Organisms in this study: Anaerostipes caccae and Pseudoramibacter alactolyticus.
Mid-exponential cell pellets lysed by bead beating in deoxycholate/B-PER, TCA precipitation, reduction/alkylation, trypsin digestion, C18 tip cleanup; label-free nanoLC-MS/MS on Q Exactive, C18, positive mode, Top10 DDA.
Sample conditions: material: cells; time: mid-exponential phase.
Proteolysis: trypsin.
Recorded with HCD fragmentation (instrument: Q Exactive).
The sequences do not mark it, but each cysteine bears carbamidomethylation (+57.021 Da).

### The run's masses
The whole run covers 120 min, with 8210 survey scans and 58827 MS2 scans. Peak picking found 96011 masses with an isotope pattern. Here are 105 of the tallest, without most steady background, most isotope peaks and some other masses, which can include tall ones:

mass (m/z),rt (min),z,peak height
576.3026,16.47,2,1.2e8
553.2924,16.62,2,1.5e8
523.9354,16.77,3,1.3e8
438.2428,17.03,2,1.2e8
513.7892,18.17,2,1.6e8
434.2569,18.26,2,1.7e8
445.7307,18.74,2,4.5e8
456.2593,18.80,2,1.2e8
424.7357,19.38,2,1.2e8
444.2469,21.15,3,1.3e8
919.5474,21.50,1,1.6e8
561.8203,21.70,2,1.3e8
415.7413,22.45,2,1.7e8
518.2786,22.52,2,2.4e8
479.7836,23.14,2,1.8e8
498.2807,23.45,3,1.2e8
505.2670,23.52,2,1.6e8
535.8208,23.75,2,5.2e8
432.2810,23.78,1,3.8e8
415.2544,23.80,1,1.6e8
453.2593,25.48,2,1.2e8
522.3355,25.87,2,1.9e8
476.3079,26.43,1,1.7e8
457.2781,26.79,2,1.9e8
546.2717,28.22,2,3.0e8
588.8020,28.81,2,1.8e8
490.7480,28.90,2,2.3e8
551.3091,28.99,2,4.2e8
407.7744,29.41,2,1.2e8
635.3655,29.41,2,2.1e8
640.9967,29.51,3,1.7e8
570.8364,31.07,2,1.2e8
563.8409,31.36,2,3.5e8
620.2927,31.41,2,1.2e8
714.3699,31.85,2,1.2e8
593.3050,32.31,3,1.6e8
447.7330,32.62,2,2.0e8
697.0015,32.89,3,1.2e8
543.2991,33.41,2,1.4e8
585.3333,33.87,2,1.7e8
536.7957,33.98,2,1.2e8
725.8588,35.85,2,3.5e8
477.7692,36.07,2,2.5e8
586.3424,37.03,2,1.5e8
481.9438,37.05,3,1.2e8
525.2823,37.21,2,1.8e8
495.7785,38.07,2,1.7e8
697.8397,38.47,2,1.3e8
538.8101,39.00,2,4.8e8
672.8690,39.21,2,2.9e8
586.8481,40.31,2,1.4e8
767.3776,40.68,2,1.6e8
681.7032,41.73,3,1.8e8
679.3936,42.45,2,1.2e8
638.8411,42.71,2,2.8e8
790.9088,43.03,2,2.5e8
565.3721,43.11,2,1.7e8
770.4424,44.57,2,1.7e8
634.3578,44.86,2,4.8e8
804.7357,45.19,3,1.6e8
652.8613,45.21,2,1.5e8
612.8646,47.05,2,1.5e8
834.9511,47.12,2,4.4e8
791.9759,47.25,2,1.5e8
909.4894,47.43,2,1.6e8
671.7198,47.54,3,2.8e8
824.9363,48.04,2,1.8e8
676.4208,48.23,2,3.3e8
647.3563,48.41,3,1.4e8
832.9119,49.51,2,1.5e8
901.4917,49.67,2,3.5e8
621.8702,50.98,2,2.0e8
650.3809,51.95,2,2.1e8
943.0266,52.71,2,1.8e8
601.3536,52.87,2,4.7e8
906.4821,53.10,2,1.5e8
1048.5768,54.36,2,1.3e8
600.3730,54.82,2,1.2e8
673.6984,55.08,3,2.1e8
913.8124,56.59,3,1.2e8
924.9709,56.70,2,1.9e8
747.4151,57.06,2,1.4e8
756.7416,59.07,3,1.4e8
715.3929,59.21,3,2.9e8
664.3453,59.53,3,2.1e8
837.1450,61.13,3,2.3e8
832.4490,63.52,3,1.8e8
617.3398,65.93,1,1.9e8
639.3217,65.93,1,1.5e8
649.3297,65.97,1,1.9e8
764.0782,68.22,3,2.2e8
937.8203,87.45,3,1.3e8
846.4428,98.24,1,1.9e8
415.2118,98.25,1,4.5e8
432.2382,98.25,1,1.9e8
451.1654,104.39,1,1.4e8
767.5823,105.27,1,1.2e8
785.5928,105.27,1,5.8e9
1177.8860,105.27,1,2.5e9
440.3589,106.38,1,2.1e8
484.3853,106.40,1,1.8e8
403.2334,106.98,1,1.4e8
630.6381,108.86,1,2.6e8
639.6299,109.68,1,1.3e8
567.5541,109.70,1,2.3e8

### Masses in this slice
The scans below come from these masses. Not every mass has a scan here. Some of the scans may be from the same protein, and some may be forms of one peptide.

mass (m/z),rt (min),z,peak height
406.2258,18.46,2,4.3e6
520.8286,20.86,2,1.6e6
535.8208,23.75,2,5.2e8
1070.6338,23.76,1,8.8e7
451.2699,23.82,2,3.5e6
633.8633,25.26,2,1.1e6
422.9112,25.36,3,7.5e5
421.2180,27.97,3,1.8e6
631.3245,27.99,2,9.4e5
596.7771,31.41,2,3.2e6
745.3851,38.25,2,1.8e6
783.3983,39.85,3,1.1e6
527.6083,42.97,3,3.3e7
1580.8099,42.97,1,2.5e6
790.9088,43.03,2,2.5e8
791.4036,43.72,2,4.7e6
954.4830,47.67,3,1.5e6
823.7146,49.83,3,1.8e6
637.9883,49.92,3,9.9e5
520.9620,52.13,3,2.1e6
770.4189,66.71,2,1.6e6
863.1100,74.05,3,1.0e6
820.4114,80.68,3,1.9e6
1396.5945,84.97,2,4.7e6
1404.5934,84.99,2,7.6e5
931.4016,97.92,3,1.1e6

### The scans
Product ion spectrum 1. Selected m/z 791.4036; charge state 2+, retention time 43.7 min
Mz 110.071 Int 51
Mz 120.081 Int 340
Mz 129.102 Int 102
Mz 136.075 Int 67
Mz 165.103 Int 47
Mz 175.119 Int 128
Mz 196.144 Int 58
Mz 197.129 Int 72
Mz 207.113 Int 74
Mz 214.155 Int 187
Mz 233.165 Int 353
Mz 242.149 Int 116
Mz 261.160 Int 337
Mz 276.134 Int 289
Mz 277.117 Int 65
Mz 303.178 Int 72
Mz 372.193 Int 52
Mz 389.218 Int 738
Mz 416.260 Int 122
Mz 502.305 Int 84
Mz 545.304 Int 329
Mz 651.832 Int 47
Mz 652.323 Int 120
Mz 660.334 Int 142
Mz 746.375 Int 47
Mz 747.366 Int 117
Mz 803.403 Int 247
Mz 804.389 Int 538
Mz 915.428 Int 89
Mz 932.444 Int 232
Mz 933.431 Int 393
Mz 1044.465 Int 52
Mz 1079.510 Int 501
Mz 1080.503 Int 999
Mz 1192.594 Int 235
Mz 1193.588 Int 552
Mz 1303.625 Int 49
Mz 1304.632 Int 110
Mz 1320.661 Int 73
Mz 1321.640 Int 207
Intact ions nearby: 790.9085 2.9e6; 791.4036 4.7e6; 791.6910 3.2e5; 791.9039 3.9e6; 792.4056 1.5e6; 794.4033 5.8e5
Fragment annotation: 120.081 (imm(F)), 175.119 (y1), 214.155 (int(QI-CO)), 233.165 (a2), 242.149 (int(QI)), 261.160 (b2), 276.134 (int(FQ)), 277.117 (int(FE)), 303.178 (y2), 372.193 (b3-NH3), 389.218 (b3), 416.260 (y3), 502.305 (b4), 545.304 (y4), 652.323 (y11-H2O(2+)), 660.334 (y5), 747.366 (y6), 804.389 (y7), 915.428 (y8-H2O), 933.431 (y8), 1080.503 (y9), 1193.588 (y10), 1303.625 (y11-H2O), 1304.632 (y11-NH3), 1321.640 (y11)
Best hit: IFQIFEGSN[Deamidated]EIQR (confidence 0.99)
Source protein: Acyl-CoA dehydrogenase, C-terminal domain protein (ANACAC_01346, B0MCQ4, Anaerostipes caccae)

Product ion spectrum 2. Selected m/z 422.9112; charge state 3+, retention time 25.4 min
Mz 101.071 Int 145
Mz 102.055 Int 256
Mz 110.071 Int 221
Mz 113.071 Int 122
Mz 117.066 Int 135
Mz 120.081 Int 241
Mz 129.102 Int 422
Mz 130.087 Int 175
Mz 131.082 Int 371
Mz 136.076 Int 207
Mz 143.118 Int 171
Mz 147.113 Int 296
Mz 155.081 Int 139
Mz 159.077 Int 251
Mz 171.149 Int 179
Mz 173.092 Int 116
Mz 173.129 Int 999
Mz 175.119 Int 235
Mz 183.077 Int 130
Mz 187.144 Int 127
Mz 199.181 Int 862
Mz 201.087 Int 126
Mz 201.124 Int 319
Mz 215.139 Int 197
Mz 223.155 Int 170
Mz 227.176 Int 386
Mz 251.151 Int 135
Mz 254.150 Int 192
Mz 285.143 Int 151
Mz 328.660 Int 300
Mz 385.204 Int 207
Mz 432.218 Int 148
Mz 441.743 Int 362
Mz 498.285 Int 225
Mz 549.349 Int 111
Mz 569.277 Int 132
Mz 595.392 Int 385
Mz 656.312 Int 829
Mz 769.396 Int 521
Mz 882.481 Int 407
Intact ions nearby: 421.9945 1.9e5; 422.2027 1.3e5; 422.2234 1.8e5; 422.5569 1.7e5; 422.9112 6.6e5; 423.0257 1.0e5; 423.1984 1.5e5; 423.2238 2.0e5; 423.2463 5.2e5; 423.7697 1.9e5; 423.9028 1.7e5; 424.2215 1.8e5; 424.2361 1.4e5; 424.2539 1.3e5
Fragment annotation: 101.071 (imm(Q)), 102.055 (imm(E)), 110.071 (imm(H)), 131.082 (a2), 159.077 (b2), 173.129 (int(SL-CO)), 175.119 (y1), 199.181 (int(LI-CO)), 201.124 (int(SL)), 227.176 (int(LI)), 254.150 (b3-H2O), 285.143 (y4(2+)), 328.660 (y5(2+)), 385.204 (y6(2+)), 432.218 (y3), 441.743 (y7(2+)), 498.285 (y8(2+)), 569.277 (y4), 656.312 (y5), 769.396 (y6), 882.481 (y7)
Best hit: ASLILISHQER (confidence 0.99)
Source protein: FeS assembly ATPase SufC (ANACAC_00901, B0MBW1, Anaerostipes caccae)

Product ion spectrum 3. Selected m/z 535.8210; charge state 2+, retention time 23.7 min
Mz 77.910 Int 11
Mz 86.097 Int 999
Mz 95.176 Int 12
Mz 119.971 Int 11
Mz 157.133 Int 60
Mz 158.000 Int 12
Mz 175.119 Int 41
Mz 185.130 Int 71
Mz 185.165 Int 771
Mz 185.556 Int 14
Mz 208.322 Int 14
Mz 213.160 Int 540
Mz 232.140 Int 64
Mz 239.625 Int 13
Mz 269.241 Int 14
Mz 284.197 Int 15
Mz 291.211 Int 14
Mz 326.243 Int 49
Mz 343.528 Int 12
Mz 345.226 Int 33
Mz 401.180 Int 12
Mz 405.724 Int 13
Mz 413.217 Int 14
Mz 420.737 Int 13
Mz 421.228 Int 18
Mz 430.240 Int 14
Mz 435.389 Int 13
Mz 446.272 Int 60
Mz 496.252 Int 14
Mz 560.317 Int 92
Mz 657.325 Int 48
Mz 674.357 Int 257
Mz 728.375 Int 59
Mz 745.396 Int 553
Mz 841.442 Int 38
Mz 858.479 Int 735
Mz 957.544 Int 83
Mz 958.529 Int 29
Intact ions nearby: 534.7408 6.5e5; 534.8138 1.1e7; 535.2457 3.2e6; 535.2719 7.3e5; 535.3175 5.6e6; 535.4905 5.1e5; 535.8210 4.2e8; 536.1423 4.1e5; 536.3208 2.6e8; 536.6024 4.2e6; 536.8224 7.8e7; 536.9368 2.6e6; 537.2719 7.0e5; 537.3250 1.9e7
Fragment annotation: 86.097 (imm(L/I)), 157.133 (int(IA-CO)), 175.119 (y1), 185.130 (int(IA)), 185.165 (a2), 213.160 (b2), 232.140 (y2), 284.197 (int(VIA)), 326.243 (b3), 345.226 (y3), 401.180 (int(ANNT)), 413.217 (int(IANN)), 420.737 (y8-H2O(2+)), 421.228 (y8-NH3(2+)), 446.272 (y4), 560.317 (y5), 657.325 (y6-NH3), 674.357 (y6), 728.375 (y7-NH3), 745.396 (y7), 858.479 (y8), 957.544 (y9)
Best hit: IVIANNTIGR (confidence 0.99)
Source protein: Acyl-CoA dehydrogenase, C-terminal domain protein (ANACAC_01346, B0MCQ4, Anaerostipes caccae)

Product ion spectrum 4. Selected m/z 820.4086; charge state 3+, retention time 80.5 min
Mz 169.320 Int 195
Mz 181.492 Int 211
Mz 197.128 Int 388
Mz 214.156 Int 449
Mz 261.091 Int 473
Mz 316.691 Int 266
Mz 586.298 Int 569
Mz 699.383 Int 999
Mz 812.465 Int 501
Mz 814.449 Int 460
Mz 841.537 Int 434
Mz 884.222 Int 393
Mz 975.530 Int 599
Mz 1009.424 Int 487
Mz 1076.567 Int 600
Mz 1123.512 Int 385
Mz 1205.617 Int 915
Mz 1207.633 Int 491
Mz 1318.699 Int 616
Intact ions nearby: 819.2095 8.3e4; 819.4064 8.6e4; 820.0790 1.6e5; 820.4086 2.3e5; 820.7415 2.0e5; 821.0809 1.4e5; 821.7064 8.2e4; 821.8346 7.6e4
Fragment annotation: 214.156 (a2), 586.298 (y5), 699.383 (y6), 812.465 (y7), 975.530 (y8), 1009.424 (b9-H2O), 1076.567 (y9), 1123.512 (b10-NH3), 1205.617 (y10), 1318.699 (y11)
Best hit: QLDGSYFTDLIETYLLSNTHK with an M+1 precursor (confidence 0.75) or Q[Deamidated]LDGSYFTDLIETYLLSNTHK (confidence 0.10)
Source protein: Peptidase M16 inactive domain protein (ANACAC_02690, B0MGH7, Anaerostipes caccae)

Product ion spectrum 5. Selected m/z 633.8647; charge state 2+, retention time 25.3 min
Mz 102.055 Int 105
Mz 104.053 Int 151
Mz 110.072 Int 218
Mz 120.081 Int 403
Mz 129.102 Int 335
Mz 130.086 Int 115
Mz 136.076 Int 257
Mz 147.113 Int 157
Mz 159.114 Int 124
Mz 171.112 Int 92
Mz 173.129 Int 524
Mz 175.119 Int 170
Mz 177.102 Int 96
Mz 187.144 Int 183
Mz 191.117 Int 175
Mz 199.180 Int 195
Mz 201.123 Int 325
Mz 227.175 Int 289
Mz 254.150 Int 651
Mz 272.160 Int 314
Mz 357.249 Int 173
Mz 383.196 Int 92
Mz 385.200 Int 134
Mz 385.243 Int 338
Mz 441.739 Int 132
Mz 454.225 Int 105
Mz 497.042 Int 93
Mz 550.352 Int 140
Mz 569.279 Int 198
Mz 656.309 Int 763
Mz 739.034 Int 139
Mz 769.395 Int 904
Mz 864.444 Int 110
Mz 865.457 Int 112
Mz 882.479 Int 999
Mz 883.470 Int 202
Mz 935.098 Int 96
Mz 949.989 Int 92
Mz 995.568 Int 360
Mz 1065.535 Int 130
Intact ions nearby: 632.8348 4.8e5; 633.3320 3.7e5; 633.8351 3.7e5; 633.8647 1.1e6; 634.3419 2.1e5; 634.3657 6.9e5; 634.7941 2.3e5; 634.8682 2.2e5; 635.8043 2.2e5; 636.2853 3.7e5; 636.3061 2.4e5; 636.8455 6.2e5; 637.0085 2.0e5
The same neutral mass as scan 2, at another charge and at about the same time. Shared peaks include scan 2's y1, y4, y5, y6, y6(2+), y7 and y7(2+).
Fragment annotation: 102.055 (imm(E)), 110.072 (imm(H)), 173.129 (int(SL-CO)), 175.119 (y1), 199.180 (int(LI-CO)), 201.123 (int(SL)), 227.175 (int(LI)), 254.150 (b3-H2O), 272.160 (b3), 357.249 (a4), 385.200 (y6(2+)), 385.243 (b4), 441.739 (y7(2+)), 569.279 (y4), 656.309 (y5), 769.395 (y6), 865.457 (y7-NH3), 882.479 (y7), 995.568 (y8)
Best hit: ASLILISHQER (confidence 0.99)
Source protein: FeS assembly ATPase SufC (ANACAC_00901, B0MBW1, Anaerostipes caccae)

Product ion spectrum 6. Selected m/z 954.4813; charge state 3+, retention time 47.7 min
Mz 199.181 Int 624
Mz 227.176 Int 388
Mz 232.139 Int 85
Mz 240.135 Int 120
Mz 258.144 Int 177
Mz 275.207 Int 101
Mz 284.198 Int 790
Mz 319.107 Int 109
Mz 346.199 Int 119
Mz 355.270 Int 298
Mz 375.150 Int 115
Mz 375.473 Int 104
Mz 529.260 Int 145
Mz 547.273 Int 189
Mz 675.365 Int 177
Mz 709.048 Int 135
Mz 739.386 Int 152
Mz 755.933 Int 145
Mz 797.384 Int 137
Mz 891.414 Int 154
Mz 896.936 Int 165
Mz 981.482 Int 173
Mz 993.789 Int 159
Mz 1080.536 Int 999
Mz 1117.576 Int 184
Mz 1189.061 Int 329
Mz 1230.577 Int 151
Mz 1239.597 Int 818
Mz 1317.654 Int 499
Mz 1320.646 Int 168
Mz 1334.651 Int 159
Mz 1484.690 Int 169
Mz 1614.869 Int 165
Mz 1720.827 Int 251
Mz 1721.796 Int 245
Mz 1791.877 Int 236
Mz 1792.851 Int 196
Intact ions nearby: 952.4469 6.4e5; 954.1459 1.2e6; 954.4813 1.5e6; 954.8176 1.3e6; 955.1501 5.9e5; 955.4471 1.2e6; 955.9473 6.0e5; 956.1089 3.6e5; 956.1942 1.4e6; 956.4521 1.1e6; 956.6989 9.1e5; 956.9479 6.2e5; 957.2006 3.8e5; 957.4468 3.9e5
Fragment annotation: 199.181 (a2), 227.176 (b2), 258.144 (y2-H2O), 284.198 (b3), 319.107 (int(TGC)), 529.260 (y5-H2O), 547.273 (y5), 675.365 (y6), 981.482 (y18(2+)), 1080.536 (y20(2+)), 1117.576 (y10), 1189.061 (y22(2+)), 1230.577 (y23-H2O(2+)), 1239.597 (y23(2+)), 1720.827 (y15), 1791.877 (y16)
Best hit: LLGVTGCPTGIAHTYMAEEALKEAAEK with an M+1 precursor (confidence 0.90)
Source protein: Phosphotransferase system, EIIC (ANACAC_01957, B0MEG2, Anaerostipes caccae)

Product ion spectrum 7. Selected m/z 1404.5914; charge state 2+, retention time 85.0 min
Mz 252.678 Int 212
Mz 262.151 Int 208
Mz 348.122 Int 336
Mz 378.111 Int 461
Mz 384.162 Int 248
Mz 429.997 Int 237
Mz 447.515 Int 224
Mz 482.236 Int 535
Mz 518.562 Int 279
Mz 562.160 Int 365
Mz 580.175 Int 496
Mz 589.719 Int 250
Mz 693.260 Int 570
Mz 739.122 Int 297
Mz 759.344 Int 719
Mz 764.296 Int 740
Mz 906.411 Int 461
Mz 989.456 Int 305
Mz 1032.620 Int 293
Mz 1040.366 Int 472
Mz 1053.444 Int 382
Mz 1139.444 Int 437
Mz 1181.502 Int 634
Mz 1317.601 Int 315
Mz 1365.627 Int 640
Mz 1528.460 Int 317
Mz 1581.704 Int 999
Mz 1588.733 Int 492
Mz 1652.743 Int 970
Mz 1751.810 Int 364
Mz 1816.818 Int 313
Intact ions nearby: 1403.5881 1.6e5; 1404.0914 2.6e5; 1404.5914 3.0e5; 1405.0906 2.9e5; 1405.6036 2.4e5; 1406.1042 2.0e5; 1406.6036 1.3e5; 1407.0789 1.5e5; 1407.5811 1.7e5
Fragment annotation: 262.151 (y2), 348.122 (int(AM[Oxidation]E)), 482.236 (y4), 759.344 (y7), 906.411 (y8), 1053.444 (y9), 1181.502 (y10), 1365.627 (y12), 1581.704 (y14), 1588.733 (y15-CH4SO), 1652.743 (y15), 1751.810 (y16)
Best hit: CYASDIAM[Oxidation]EVASEAIQM[Oxidation]FGGYGYSR (confidence 0.90)
Source protein: Acyl-CoA dehydrogenase, C-terminal domain protein (ANACAC_01346, B0MCQ4, Anaerostipes caccae)

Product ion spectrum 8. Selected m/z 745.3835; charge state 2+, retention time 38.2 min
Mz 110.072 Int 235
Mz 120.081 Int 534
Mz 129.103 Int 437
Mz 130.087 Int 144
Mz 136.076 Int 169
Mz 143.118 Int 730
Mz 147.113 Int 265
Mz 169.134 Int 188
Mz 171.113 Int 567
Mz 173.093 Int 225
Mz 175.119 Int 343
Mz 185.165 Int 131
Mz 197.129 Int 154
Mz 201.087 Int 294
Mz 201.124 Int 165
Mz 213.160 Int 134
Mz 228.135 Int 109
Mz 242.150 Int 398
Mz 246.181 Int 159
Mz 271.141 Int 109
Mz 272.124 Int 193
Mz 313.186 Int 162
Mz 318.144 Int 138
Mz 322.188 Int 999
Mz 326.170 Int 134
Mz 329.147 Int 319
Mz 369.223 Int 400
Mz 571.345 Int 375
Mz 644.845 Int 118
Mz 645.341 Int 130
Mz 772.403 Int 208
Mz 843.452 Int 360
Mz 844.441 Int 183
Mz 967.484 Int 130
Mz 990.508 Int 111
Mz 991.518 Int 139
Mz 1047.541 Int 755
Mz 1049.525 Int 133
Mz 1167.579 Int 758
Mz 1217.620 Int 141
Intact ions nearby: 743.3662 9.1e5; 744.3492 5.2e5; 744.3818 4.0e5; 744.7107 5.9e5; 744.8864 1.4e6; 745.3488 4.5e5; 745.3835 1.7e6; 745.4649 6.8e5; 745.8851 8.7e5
Fragment annotation: 120.081 (imm(F)), 173.093 (a2), 175.119 (y1), 201.087 (b2), 228.135 (int(GIG)), 242.150 (int(AGI)), 272.124 (b3), 329.147 (b4), 369.223 (y3), 644.845 (y12(2+)), 645.341 (y12(2+)+i), 772.403 (y6), 843.452 (y7), 990.508 (y8), 991.518 (y8+i), 1047.541 (y9), 1217.620 (y11)
Best hit: AEAGIGFAFQQPPR with an M+1 precursor (confidence 0.99)
Source protein: FeS assembly ATPase SufC (ANACAC_00901, B0MBW1, Anaerostipes caccae)

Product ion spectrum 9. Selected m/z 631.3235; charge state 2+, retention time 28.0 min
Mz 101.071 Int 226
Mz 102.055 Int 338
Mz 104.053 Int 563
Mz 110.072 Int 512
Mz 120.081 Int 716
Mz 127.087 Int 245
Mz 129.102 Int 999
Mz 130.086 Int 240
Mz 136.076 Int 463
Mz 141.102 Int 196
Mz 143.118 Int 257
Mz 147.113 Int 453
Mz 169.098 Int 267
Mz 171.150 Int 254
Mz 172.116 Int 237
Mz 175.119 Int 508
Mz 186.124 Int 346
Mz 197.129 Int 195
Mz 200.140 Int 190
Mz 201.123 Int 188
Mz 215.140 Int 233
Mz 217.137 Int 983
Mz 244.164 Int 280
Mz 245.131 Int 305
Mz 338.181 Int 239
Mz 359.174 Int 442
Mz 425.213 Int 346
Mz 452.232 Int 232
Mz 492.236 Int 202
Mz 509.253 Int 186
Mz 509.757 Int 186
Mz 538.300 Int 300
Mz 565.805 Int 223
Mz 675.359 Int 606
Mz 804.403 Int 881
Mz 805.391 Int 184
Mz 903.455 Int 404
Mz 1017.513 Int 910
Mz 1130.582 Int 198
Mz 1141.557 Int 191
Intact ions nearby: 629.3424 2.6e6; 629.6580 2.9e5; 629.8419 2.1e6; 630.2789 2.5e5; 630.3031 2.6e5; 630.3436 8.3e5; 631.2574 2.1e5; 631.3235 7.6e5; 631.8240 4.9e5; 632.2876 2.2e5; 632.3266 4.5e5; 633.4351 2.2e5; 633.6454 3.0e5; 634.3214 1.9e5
Fragment annotation: 102.055 (imm(E)), 104.053 (imm(M)), 110.072 (imm(H)), 136.076 (imm(Y)), 175.119 (y1), 201.123 (int(LS)), 217.137 (a2), 245.131 (b2), 338.181 (y2), 359.174 (b3), 425.213 (y3), 452.232 (y7(2+)), 509.253 (y8(2+)), 509.757 (y8(2+)+i), 538.300 (y4), 565.805 (y9(2+)), 675.359 (y5), 804.403 (y6), 903.455 (y7), 1017.513 (y8), 1130.582 (y9)
Best hit: MLNVEHLSYR (confidence 0.99)
Source protein: FeS assembly ATPase SufC (ANACAC_00901, B0MBW1, Anaerostipes caccae)

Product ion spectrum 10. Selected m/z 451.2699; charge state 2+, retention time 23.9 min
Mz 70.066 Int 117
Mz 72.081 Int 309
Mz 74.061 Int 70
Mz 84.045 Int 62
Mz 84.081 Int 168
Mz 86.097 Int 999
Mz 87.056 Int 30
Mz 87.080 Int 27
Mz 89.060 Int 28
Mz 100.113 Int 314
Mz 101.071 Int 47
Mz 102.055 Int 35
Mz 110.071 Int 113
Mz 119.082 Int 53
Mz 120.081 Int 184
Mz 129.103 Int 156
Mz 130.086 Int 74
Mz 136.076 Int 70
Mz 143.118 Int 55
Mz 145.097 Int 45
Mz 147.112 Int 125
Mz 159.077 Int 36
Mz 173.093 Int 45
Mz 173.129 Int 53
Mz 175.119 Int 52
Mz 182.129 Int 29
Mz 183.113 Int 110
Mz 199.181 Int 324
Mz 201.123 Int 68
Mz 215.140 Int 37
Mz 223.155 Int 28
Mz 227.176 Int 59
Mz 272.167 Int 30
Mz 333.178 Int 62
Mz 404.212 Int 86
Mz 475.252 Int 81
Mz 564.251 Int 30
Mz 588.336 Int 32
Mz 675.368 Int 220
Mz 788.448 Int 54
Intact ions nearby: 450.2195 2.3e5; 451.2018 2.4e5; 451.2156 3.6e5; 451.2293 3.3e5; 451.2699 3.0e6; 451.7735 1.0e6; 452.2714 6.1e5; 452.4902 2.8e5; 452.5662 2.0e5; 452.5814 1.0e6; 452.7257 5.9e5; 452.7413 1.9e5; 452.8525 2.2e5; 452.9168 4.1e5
Fragment annotation: 84.045 (imm(E-H2O)), 84.081 (imm(K-NH3)), 86.097 (imm(L/I)), 102.055 (imm(E)), 129.103 (y1-H2O), 130.086 (y1-NH3), 147.112 (y1), 173.129 (int(LS-CO)), 183.113 (int(LS-H2O)), 199.181 (a2), 201.123 (int(LS)), 227.176 (b2), 333.178 (y3), 404.212 (y4), 475.252 (y5), 588.336 (y6), 675.368 (y7), 788.448 (y8)
Best hit: LLSLAAGEK (confidence 0.90)
Source protein: FeS assembly ATPase SufC (ANACAC_00901, B0MBW1, Anaerostipes caccae)

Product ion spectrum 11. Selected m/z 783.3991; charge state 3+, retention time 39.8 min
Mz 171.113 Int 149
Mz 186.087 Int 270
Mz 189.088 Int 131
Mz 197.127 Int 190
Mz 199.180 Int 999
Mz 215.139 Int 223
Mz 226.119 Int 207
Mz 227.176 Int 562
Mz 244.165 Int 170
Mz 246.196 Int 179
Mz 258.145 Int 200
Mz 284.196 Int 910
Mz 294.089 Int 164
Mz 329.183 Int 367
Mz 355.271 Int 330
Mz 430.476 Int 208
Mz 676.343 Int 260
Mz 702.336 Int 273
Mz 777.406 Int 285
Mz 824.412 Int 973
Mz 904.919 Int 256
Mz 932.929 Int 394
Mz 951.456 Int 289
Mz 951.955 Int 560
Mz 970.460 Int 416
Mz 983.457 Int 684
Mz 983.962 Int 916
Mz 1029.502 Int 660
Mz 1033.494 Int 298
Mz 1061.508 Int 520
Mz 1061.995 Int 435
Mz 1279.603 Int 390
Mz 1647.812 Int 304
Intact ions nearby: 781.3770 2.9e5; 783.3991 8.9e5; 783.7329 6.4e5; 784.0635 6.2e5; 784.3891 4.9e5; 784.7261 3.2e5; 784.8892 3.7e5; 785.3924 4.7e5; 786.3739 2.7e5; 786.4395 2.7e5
Fragment annotation: 171.113 (int(LG)), 199.180 (a2), 227.176 (b2), 258.145 (int(GVT)), 284.196 (b3), 824.412 (y15(2+)), 932.929 (y17(2+)), 951.456 (y18-CH4SO(2+)), 951.955 (y18-CH4SO(2+)+i), 970.460 (y8), 983.457 (y18(2+)), 983.962 (y18(2+)+i), 1029.502 (y20-CH4SO(2+)), 1061.508 (y20(2+)), 1279.603 (y11), 1647.812 (y15)
Best hit: LLGVTGCPTGIAHTYM[Oxidation]AEEALK (confidence 0.90)
Source protein: Phosphotransferase system, EIIC (ANACAC_01957, B0MEG2, Anaerostipes caccae)

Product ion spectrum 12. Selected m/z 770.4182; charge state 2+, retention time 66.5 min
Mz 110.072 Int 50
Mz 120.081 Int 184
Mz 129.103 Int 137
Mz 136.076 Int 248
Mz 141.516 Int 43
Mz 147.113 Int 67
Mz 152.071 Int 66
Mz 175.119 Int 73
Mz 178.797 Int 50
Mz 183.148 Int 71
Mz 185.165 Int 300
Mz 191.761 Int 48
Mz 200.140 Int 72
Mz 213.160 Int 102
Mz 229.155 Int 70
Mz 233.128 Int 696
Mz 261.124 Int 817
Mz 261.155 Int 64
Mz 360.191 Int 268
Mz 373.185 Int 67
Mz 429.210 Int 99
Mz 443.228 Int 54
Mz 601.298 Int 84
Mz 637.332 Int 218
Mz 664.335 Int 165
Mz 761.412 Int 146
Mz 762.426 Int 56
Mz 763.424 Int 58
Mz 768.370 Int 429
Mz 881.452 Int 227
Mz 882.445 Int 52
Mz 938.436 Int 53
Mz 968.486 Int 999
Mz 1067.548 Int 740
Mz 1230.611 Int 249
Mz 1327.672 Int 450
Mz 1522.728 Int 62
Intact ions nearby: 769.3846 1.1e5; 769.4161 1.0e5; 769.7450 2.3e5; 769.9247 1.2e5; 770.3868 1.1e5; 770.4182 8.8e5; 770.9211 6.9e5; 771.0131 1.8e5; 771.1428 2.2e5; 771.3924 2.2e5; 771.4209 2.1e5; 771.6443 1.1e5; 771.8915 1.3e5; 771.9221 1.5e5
Fragment annotation: 120.081 (imm(F)), 136.076 (imm(Y)), 175.119 (y1), 185.165 (a2), 213.160 (b2), 233.128 (int(PY-CO)), 261.124 (int(PY)), 360.191 (int(VPY)), 637.332 (y5), 664.335 (y11(2+)), 761.412 (prec-H2O(2+)), 768.370 (y6), 881.452 (y7), 968.486 (y8), 1067.548 (y9), 1230.611 (y10), 1327.672 (y11)
Best hit: LVPYVSLMSEVFR (confidence 0.99)
Source protein: Peptidase M16 inactive domain protein (ANACAC_02690, B0MGH7, Anaerostipes caccae)

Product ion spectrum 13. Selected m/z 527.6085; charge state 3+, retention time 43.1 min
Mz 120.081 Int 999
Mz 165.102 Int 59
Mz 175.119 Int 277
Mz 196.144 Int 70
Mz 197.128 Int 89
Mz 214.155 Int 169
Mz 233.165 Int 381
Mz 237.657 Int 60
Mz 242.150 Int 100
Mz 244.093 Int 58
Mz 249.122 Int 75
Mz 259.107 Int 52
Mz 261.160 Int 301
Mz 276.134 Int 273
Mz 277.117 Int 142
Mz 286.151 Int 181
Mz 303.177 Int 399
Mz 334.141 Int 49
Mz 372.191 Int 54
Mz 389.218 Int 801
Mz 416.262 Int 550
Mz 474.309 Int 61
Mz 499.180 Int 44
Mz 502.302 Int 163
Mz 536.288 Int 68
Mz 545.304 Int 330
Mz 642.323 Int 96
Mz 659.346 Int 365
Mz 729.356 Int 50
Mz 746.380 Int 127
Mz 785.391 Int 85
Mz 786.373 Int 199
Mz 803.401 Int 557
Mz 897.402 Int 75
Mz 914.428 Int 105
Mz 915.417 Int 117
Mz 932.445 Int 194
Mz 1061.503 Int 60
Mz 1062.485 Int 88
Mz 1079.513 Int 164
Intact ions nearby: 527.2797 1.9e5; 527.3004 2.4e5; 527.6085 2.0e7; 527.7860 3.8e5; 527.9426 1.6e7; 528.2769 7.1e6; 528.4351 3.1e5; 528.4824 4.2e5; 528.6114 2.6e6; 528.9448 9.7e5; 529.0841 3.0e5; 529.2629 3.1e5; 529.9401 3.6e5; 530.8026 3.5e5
Relative to scan 1, the neutral mass is about 0.99 Da lighter. Recurring here: scan 1's b2, b3, b4, y1, y2, y3 and y4. Moved by the same mass: scan 1's y5 to 659.346, y6 to 746.380, y7 to 803.401, y8 to 932.445, y9 to 1079.513.
Fragment annotation: 120.081 (imm(F)), 175.119 (y1), 214.155 (int(QI-CO)), 233.165 (a2), 242.150 (int(QI)), 244.093 (int(NE)), 249.122 (int(FE-CO)), 259.107 (int(FE-H2O)), 261.160 (b2), 276.134 (int(FQ)), 277.117 (int(FE)), 286.151 (y2-NH3), 303.177 (y2), 334.141 (int(FEG)), 372.191 (b3-NH3), 389.218 (b3), 416.262 (y3), 474.309 (a4), 502.302 (b4), 536.288 (int(FQIF)), 545.304 (y4), 642.323 (y5-NH3), 659.346 (y5), 729.356 (y6-NH3), 746.380 (y6), 785.391 (y7-H2O), 786.373 (y7-NH3), 803.401 (y7), 914.428 (y8-H2O), 915.417 (y8-NH3), 932.445 (y8), 1061.503 (y9-H2O), 1062.485 (y9-NH3), 1079.513 (y9)
Best hit: IFQIFEGSNEIQR (confidence 0.99)
Source protein: Acyl-CoA dehydrogenase, C-terminal domain protein (ANACAC_01346, B0MCQ4, Anaerostipes caccae)

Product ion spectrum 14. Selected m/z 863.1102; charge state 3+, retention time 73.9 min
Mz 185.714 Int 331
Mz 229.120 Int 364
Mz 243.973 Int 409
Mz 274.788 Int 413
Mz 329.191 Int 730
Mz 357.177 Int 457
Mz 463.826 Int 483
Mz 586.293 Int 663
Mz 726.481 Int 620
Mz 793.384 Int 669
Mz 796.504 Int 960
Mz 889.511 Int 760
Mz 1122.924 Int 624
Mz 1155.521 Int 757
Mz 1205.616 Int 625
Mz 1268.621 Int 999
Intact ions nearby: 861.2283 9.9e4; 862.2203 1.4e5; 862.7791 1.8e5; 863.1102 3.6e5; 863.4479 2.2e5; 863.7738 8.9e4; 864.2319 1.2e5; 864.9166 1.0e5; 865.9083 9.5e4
Fragment annotation: 357.177 (int(QLD)), 586.293 (y5), 1155.521 (b10), 1205.616 (y10), 1268.621 (b11)
Best hit: KQLDGSYFTDLIETYLLSNTHK with an M+1 precursor (confidence 0.60)
Source protein: Peptidase M16 inactive domain protein (ANACAC_02690, B0MGH7, Anaerostipes caccae), if the peptide is right

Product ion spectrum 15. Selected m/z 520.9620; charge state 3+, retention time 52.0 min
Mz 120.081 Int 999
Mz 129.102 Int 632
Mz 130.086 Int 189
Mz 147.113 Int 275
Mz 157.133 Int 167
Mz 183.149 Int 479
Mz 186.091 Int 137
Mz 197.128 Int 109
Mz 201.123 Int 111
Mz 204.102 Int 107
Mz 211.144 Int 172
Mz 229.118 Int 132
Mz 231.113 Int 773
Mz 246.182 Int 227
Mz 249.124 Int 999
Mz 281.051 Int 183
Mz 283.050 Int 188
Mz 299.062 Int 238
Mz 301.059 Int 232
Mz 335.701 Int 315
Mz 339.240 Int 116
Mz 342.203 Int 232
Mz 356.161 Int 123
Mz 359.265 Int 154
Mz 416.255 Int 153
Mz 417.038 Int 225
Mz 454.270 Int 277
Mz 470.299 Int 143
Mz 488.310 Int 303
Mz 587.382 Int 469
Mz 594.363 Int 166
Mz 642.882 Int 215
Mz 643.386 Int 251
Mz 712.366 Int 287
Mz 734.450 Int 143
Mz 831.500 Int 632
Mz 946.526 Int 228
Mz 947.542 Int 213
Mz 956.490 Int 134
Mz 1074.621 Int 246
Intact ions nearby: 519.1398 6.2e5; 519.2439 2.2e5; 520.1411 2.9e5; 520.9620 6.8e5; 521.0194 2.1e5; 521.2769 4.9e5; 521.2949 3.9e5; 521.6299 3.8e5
Fragment annotation: 120.081 (imm(F)), 129.102 (y1-H2O), 130.086 (y1-NH3), 147.113 (y1), 183.149 (int(PL-CO)), 201.123 (int(VE-CO)), 211.144 (int(PL)), 229.118 (int(VE)), 246.182 (y2), 249.124 (a2), 339.240 (int(PLK)), 342.203 (int(VEL)), 356.161 (b3-H2O), 359.265 (y3), 416.255 (y7(2+)), 454.270 (int(PLKD)), 470.299 (y4-H2O), 488.310 (y4), 587.382 (y5), 594.363 (y10(2+)), 642.882 (y11(2+)), 643.386 (y11(2+)+i), 712.366 (b6-H2O), 734.450 (y6), 831.500 (y7), 946.526 (y8), 956.490 (b8-H2O), 1074.621 (y9)
Best hit: EFPLKDPFVELVK (confidence 0.99)
Source protein: Peptidase M16 inactive domain protein (ANACAC_02690, B0MGH7, Anaerostipes caccae)

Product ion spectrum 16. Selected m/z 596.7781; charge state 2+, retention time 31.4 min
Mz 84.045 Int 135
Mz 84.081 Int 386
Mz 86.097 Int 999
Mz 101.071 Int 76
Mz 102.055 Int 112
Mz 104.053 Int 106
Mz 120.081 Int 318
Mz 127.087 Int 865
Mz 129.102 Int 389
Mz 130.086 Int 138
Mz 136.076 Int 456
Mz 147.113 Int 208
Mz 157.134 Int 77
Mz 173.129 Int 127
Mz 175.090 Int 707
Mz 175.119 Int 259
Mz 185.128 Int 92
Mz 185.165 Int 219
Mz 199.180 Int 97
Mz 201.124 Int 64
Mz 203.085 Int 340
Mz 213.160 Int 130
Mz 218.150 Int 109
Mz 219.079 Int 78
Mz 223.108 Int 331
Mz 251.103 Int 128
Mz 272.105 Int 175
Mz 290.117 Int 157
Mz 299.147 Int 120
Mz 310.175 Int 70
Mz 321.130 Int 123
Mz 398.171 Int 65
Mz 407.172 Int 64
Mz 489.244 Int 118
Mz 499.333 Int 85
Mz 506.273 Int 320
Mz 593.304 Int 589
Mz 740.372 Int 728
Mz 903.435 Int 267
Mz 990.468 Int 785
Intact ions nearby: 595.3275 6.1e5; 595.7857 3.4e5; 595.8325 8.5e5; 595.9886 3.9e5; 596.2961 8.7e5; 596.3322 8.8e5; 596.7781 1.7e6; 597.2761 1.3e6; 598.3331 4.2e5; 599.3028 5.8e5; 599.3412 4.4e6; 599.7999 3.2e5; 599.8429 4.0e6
Fragment annotation: 104.053 (imm(M)), 120.081 (imm(F)), 136.076 (imm(Y)), 175.090 (a2), 175.119 (y1), 203.085 (b2), 219.079 (int(MS)), 223.108 (int(SY-CO)), 251.103 (int(SY)), 272.105 (b3-H2O), 290.117 (b3), 398.171 (int(SYF)), 489.244 (y4-NH3), 506.273 (y4), 593.304 (y5), 740.372 (y6), 903.435 (y7), 990.468 (y8)
Best hit: AMSYFSPYAR (confidence 0.99)
Source protein: Peptidase M16 inactive domain protein (ANACAC_02690, B0MGH7, Anaerostipes caccae)

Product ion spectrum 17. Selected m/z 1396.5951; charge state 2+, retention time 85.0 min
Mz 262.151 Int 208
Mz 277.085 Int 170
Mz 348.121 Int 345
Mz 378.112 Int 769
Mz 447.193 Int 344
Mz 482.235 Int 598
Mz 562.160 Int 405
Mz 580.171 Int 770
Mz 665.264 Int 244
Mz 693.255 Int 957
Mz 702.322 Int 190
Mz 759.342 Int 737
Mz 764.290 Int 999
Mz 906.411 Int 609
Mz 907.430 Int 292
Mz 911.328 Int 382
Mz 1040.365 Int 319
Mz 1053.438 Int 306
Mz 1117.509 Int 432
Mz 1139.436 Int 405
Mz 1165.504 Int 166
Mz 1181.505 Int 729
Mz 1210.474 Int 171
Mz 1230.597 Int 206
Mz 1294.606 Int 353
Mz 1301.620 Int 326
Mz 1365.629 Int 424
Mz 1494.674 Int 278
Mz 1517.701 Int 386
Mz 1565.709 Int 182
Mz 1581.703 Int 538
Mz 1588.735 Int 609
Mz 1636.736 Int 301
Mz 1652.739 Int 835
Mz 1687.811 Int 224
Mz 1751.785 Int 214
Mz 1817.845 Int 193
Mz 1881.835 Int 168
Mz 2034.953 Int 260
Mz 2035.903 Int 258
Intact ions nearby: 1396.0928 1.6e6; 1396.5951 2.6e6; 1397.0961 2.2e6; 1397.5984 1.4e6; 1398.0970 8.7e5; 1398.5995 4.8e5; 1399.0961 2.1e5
Relative to scan 7, this peptide measures about 15.99 Da lighter. Recurring here: scan 7's y4, y7, y8, y9, y10, y12, y14 and y15.
Fragment annotation: 262.151 (y2), 482.235 (y4), 702.322 (y6), 759.342 (y7), 906.411 (y8), 1053.438 (y9), 1117.509 (y10-CH4SO), 1181.505 (y10), 1230.597 (y11-CH4SO), 1301.620 (y12-CH4SO), 1365.629 (y12), 1494.674 (y13), 1517.701 (y14-CH4SO), 1581.703 (y14), 1588.735 (y15-CH4SO), 1652.739 (y15), 1687.811 (y16-CH4SO)
Best hit: CYASDIAMEVASEAIQM[Oxidation]FGGYGYSR (confidence 0.90)
Source protein: Acyl-CoA dehydrogenase, C-terminal domain protein (ANACAC_01346, B0MCQ4, Anaerostipes caccae)

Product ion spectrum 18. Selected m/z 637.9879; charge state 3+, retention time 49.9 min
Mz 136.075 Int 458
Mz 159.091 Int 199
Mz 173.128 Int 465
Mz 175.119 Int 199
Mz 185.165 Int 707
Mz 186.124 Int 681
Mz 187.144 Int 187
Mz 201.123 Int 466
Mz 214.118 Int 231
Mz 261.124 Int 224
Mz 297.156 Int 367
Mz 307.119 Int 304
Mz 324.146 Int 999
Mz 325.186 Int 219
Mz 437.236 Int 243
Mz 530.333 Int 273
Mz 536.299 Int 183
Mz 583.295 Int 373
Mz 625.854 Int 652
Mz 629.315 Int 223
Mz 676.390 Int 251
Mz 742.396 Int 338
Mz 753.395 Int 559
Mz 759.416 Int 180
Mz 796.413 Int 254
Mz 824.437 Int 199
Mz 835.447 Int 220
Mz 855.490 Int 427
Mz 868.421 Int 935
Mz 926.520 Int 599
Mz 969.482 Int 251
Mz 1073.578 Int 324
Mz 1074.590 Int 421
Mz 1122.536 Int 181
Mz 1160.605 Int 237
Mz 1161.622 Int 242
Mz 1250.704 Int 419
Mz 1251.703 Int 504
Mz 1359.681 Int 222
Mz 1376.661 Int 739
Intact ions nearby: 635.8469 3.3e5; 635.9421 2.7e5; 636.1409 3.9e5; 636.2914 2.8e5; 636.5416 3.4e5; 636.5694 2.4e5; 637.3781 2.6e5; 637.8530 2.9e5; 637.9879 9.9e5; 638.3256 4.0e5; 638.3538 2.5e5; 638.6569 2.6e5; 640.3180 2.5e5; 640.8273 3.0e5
Fragment annotation: 136.075 (imm(Y)), 159.091 (imm(W)), 185.165 (a2), 536.299 (b4), 583.295 (y4), 753.395 (y6), 796.413 (b6), 868.421 (y7), 969.482 (y8), 1376.661 (y11)
Best hit: VIWHPYFTN[Deamidated]GICYLK (confidence 0.90)
Source protein: Peptidase M16 inactive domain protein (ANACAC_02690, B0MGH7, Anaerostipes caccae)

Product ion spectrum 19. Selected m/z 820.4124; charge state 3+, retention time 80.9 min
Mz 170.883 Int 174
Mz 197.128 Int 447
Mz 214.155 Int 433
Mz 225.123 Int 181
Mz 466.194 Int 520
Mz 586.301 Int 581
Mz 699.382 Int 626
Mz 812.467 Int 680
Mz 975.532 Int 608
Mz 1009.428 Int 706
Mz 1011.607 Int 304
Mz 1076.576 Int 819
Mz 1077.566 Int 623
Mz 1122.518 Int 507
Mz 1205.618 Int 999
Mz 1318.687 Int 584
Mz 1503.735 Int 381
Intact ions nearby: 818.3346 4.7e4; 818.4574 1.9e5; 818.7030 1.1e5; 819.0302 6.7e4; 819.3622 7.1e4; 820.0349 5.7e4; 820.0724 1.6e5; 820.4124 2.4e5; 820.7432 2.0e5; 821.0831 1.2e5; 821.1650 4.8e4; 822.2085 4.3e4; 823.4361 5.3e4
Fragment annotation: 214.155 (a2), 225.123 (b2-NH3), 586.301 (y5), 699.382 (y6), 812.467 (y7), 975.532 (y8), 1009.428 (b9-H2O), 1076.576 (y9), 1122.518 (b10-H2O), 1205.618 (y10), 1318.687 (y11)
Best hit: QLDGSYFTDLIETYLLSNTHK with an M+1 precursor (confidence 0.90)
Source protein: Peptidase M16 inactive domain protein (ANACAC_02690, B0MGH7, Anaerostipes caccae)

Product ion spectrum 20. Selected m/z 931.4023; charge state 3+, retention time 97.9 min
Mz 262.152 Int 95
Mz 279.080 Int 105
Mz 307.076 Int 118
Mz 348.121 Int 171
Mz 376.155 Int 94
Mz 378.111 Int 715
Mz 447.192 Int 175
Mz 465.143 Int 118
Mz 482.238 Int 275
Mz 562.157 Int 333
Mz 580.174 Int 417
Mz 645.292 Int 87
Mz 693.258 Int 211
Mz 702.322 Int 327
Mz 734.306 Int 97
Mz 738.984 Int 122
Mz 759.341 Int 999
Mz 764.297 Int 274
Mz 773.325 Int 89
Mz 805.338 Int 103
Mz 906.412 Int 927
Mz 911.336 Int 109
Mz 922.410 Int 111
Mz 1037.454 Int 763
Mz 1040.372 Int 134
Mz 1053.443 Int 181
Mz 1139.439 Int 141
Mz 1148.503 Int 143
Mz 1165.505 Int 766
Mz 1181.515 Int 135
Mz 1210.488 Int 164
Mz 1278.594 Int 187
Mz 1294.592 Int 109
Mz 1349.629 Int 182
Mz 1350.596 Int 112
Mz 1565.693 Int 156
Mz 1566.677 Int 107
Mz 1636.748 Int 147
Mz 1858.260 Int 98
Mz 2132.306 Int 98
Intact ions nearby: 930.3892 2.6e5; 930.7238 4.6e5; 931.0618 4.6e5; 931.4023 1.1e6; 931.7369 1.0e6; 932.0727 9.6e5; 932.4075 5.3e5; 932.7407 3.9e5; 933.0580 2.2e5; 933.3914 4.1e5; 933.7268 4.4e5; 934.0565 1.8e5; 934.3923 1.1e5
The same neutral mass as scan 17, in a different charge state, but 13 min later. A modification may sit on another residue here, which would move the fragments between the two sites. Recurring here: scan 17's y2, y4, y6, y7 and y8.
Fragment annotation: 262.152 (y2), 348.121 (int(AM[Oxidation]E)), 376.155 (int(M[Oxidation]EV)), 447.192 (int(DIAM[Oxidation])), 482.238 (y4), 645.292 (y5), 702.322 (y6), 759.341 (y7), 906.412 (y8), 1037.454 (y9), 1165.505 (y10), 1278.594 (y11), 1349.629 (y12), 1565.693 (y14), 1636.748 (y15)
Best hit: CYASDIAM[Oxidation]EVASEAIQMFGGYGYSR (confidence 0.90)
Source protein: Acyl-CoA dehydrogenase, C-terminal domain protein (ANACAC_01346, B0MCQ4, Anaerostipes caccae)

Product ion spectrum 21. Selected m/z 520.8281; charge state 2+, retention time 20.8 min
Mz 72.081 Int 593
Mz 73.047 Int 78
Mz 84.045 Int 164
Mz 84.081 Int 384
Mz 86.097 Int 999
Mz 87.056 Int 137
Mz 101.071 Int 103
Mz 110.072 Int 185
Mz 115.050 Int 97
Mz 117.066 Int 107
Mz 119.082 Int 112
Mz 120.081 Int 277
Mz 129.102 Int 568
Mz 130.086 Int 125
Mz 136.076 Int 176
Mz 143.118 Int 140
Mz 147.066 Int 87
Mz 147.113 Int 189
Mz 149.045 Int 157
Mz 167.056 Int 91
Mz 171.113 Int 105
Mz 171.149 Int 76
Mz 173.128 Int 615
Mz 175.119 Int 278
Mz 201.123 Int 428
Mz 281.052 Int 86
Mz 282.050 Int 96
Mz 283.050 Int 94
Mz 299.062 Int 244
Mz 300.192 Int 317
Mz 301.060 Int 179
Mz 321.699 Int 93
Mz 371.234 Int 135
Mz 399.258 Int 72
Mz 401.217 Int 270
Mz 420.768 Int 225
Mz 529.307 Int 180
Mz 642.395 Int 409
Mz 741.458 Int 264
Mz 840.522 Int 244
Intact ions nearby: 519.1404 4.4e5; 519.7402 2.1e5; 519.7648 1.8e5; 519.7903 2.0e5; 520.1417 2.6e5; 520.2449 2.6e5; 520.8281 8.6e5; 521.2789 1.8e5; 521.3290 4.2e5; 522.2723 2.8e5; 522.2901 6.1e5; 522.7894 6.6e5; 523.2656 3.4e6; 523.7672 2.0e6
Fragment annotation: 72.081 (imm(V)), 84.045 (imm(E-H2O)), 84.081 (imm(K-NH3)), 86.097 (imm(L/I)), 173.128 (a2), 175.119 (y1), 201.123 (b2), 300.192 (b3), 321.699 (y5(2+)), 371.234 (y6(2+)), 399.258 (b4), 401.217 (y3), 420.768 (y7(2+)), 529.307 (y4), 642.395 (y5), 741.458 (y6), 840.522 (y7)
Best hit: SIVVLKPER (confidence 0.99)
Source protein: Peptidase M16 inactive domain protein (ANACAC_02690, B0MGH7, Anaerostipes caccae)

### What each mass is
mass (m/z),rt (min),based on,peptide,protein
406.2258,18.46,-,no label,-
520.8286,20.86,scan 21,SIVVLKPER,Peptidase M16 inactive domain protein (B0MGH7)
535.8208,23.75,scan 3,IVIANNTIGR,"Acyl-CoA dehydrogenase, C-terminal domain protein (B0MCQ4)"
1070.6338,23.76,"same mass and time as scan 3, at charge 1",IVIANNTIGR,"Acyl-CoA dehydrogenase, C-terminal domain protein (B0MCQ4)"
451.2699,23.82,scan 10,LLSLAAGEK,FeS assembly ATPase SufC (B0MBW1)
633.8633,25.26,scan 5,ASLILISHQER,FeS assembly ATPase SufC (B0MBW1)
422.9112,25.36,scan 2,ASLILISHQER,FeS assembly ATPase SufC (B0MBW1)
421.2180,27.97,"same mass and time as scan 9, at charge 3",MLNVEHLSYR,FeS assembly ATPase SufC (B0MBW1)
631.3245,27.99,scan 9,MLNVEHLSYR,FeS assembly ATPase SufC (B0MBW1)
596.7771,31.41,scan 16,AMSYFSPYAR,Peptidase M16 inactive domain protein (B0MGH7)
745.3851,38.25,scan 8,AEAGIGFAFQQPPR with an M+1 precursor,FeS assembly ATPase SufC (B0MBW1)
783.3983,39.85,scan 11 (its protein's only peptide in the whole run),LLGVTGCPTGIAHTYM[Oxidation]AEEALK,"Phosphotransferase system, EIIC (B0MEG2) (rests on one peptide)"
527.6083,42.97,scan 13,IFQIFEGSNEIQR,"Acyl-CoA dehydrogenase, C-terminal domain protein (B0MCQ4)"
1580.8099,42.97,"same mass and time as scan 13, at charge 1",IFQIFEGSNEIQR,"Acyl-CoA dehydrogenase, C-terminal domain protein (B0MCQ4)"
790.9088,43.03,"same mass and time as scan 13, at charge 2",IFQIFEGSNEIQR,"Acyl-CoA dehydrogenase, C-terminal domain protein (B0MCQ4)"
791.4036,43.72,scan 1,IFQIFEGSN[Deamidated]EIQR,"Acyl-CoA dehydrogenase, C-terminal domain protein (B0MCQ4)"
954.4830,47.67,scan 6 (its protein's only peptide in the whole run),LLGVTGCPTGIAHTYMAEEALKEAAEK with an M+1 precursor,"Phosphotransferase system, EIIC (B0MEG2) (rests on one peptide)"
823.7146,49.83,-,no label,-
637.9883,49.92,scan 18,VIWHPYFTN[Deamidated]GICYLK,Peptidase M16 inactive domain protein (B0MGH7)
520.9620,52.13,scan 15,EFPLKDPFVELVK,Peptidase M16 inactive domain protein (B0MGH7)
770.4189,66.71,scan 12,LVPYVSLMSEVFR,Peptidase M16 inactive domain protein (B0MGH7)
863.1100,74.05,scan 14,KQLDGSYFTDLIETYLLSNTHK with an M+1 precursor (uncertain),"Peptidase M16 inactive domain protein (B0MGH7), if the peptide is right"
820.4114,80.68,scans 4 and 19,QLDGSYFTDLIETYLLSNTHK with an M+1 precursor,Peptidase M16 inactive domain protein (B0MGH7)
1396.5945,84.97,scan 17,CYASDIAMEVASEAIQM[Oxidation]FGGYGYSR,"Acyl-CoA dehydrogenase, C-terminal domain protein (B0MCQ4)"
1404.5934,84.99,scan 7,CYASDIAM[Oxidation]EVASEAIQM[Oxidation]FGGYGYSR,"Acyl-CoA dehydrogenase, C-terminal domain protein (B0MCQ4)"
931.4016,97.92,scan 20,CYASDIAM[Oxidation]EVASEAIQMFGGYGYSR,"Acyl-CoA dehydrogenase, C-terminal domain protein (B0MCQ4)"

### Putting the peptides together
- Scans 1, 3, 7, 13, 17 and 20: 3 peptides of Acyl-CoA dehydrogenase, C-terminal domain protein (ANACAC_01346, B0MCQ4, Anaerostipes caccae). These scans cover residues 319-343 and 356-378 of its 378 residues.
- Scans 2, 5, 8, 9 and 10: 4 peptides of FeS assembly ATPase SufC (ANACAC_00901, B0MBW1, Anaerostipes caccae). These scans cover residues 1-10, 78-91, 100-108 and 188-198 of its 241 residues.
- Scans 4, 12, 15, 16, 18, 19 and 21: 6 peptides of Peptidase M16 inactive domain protein (ANACAC_02690, B0MGH7, Anaerostipes caccae). These scans cover residues 72-84, 433-462, 541-555, 567-579 and 680-689 of its 966 residues. Scan 14 may belong here too.
- Scans 6 and 11: 2 peptides of Phosphotransferase system, EIIC (ANACAC_01957, B0MEG2, Anaerostipes caccae). These scans cover residues 4-30 of its 461 residues.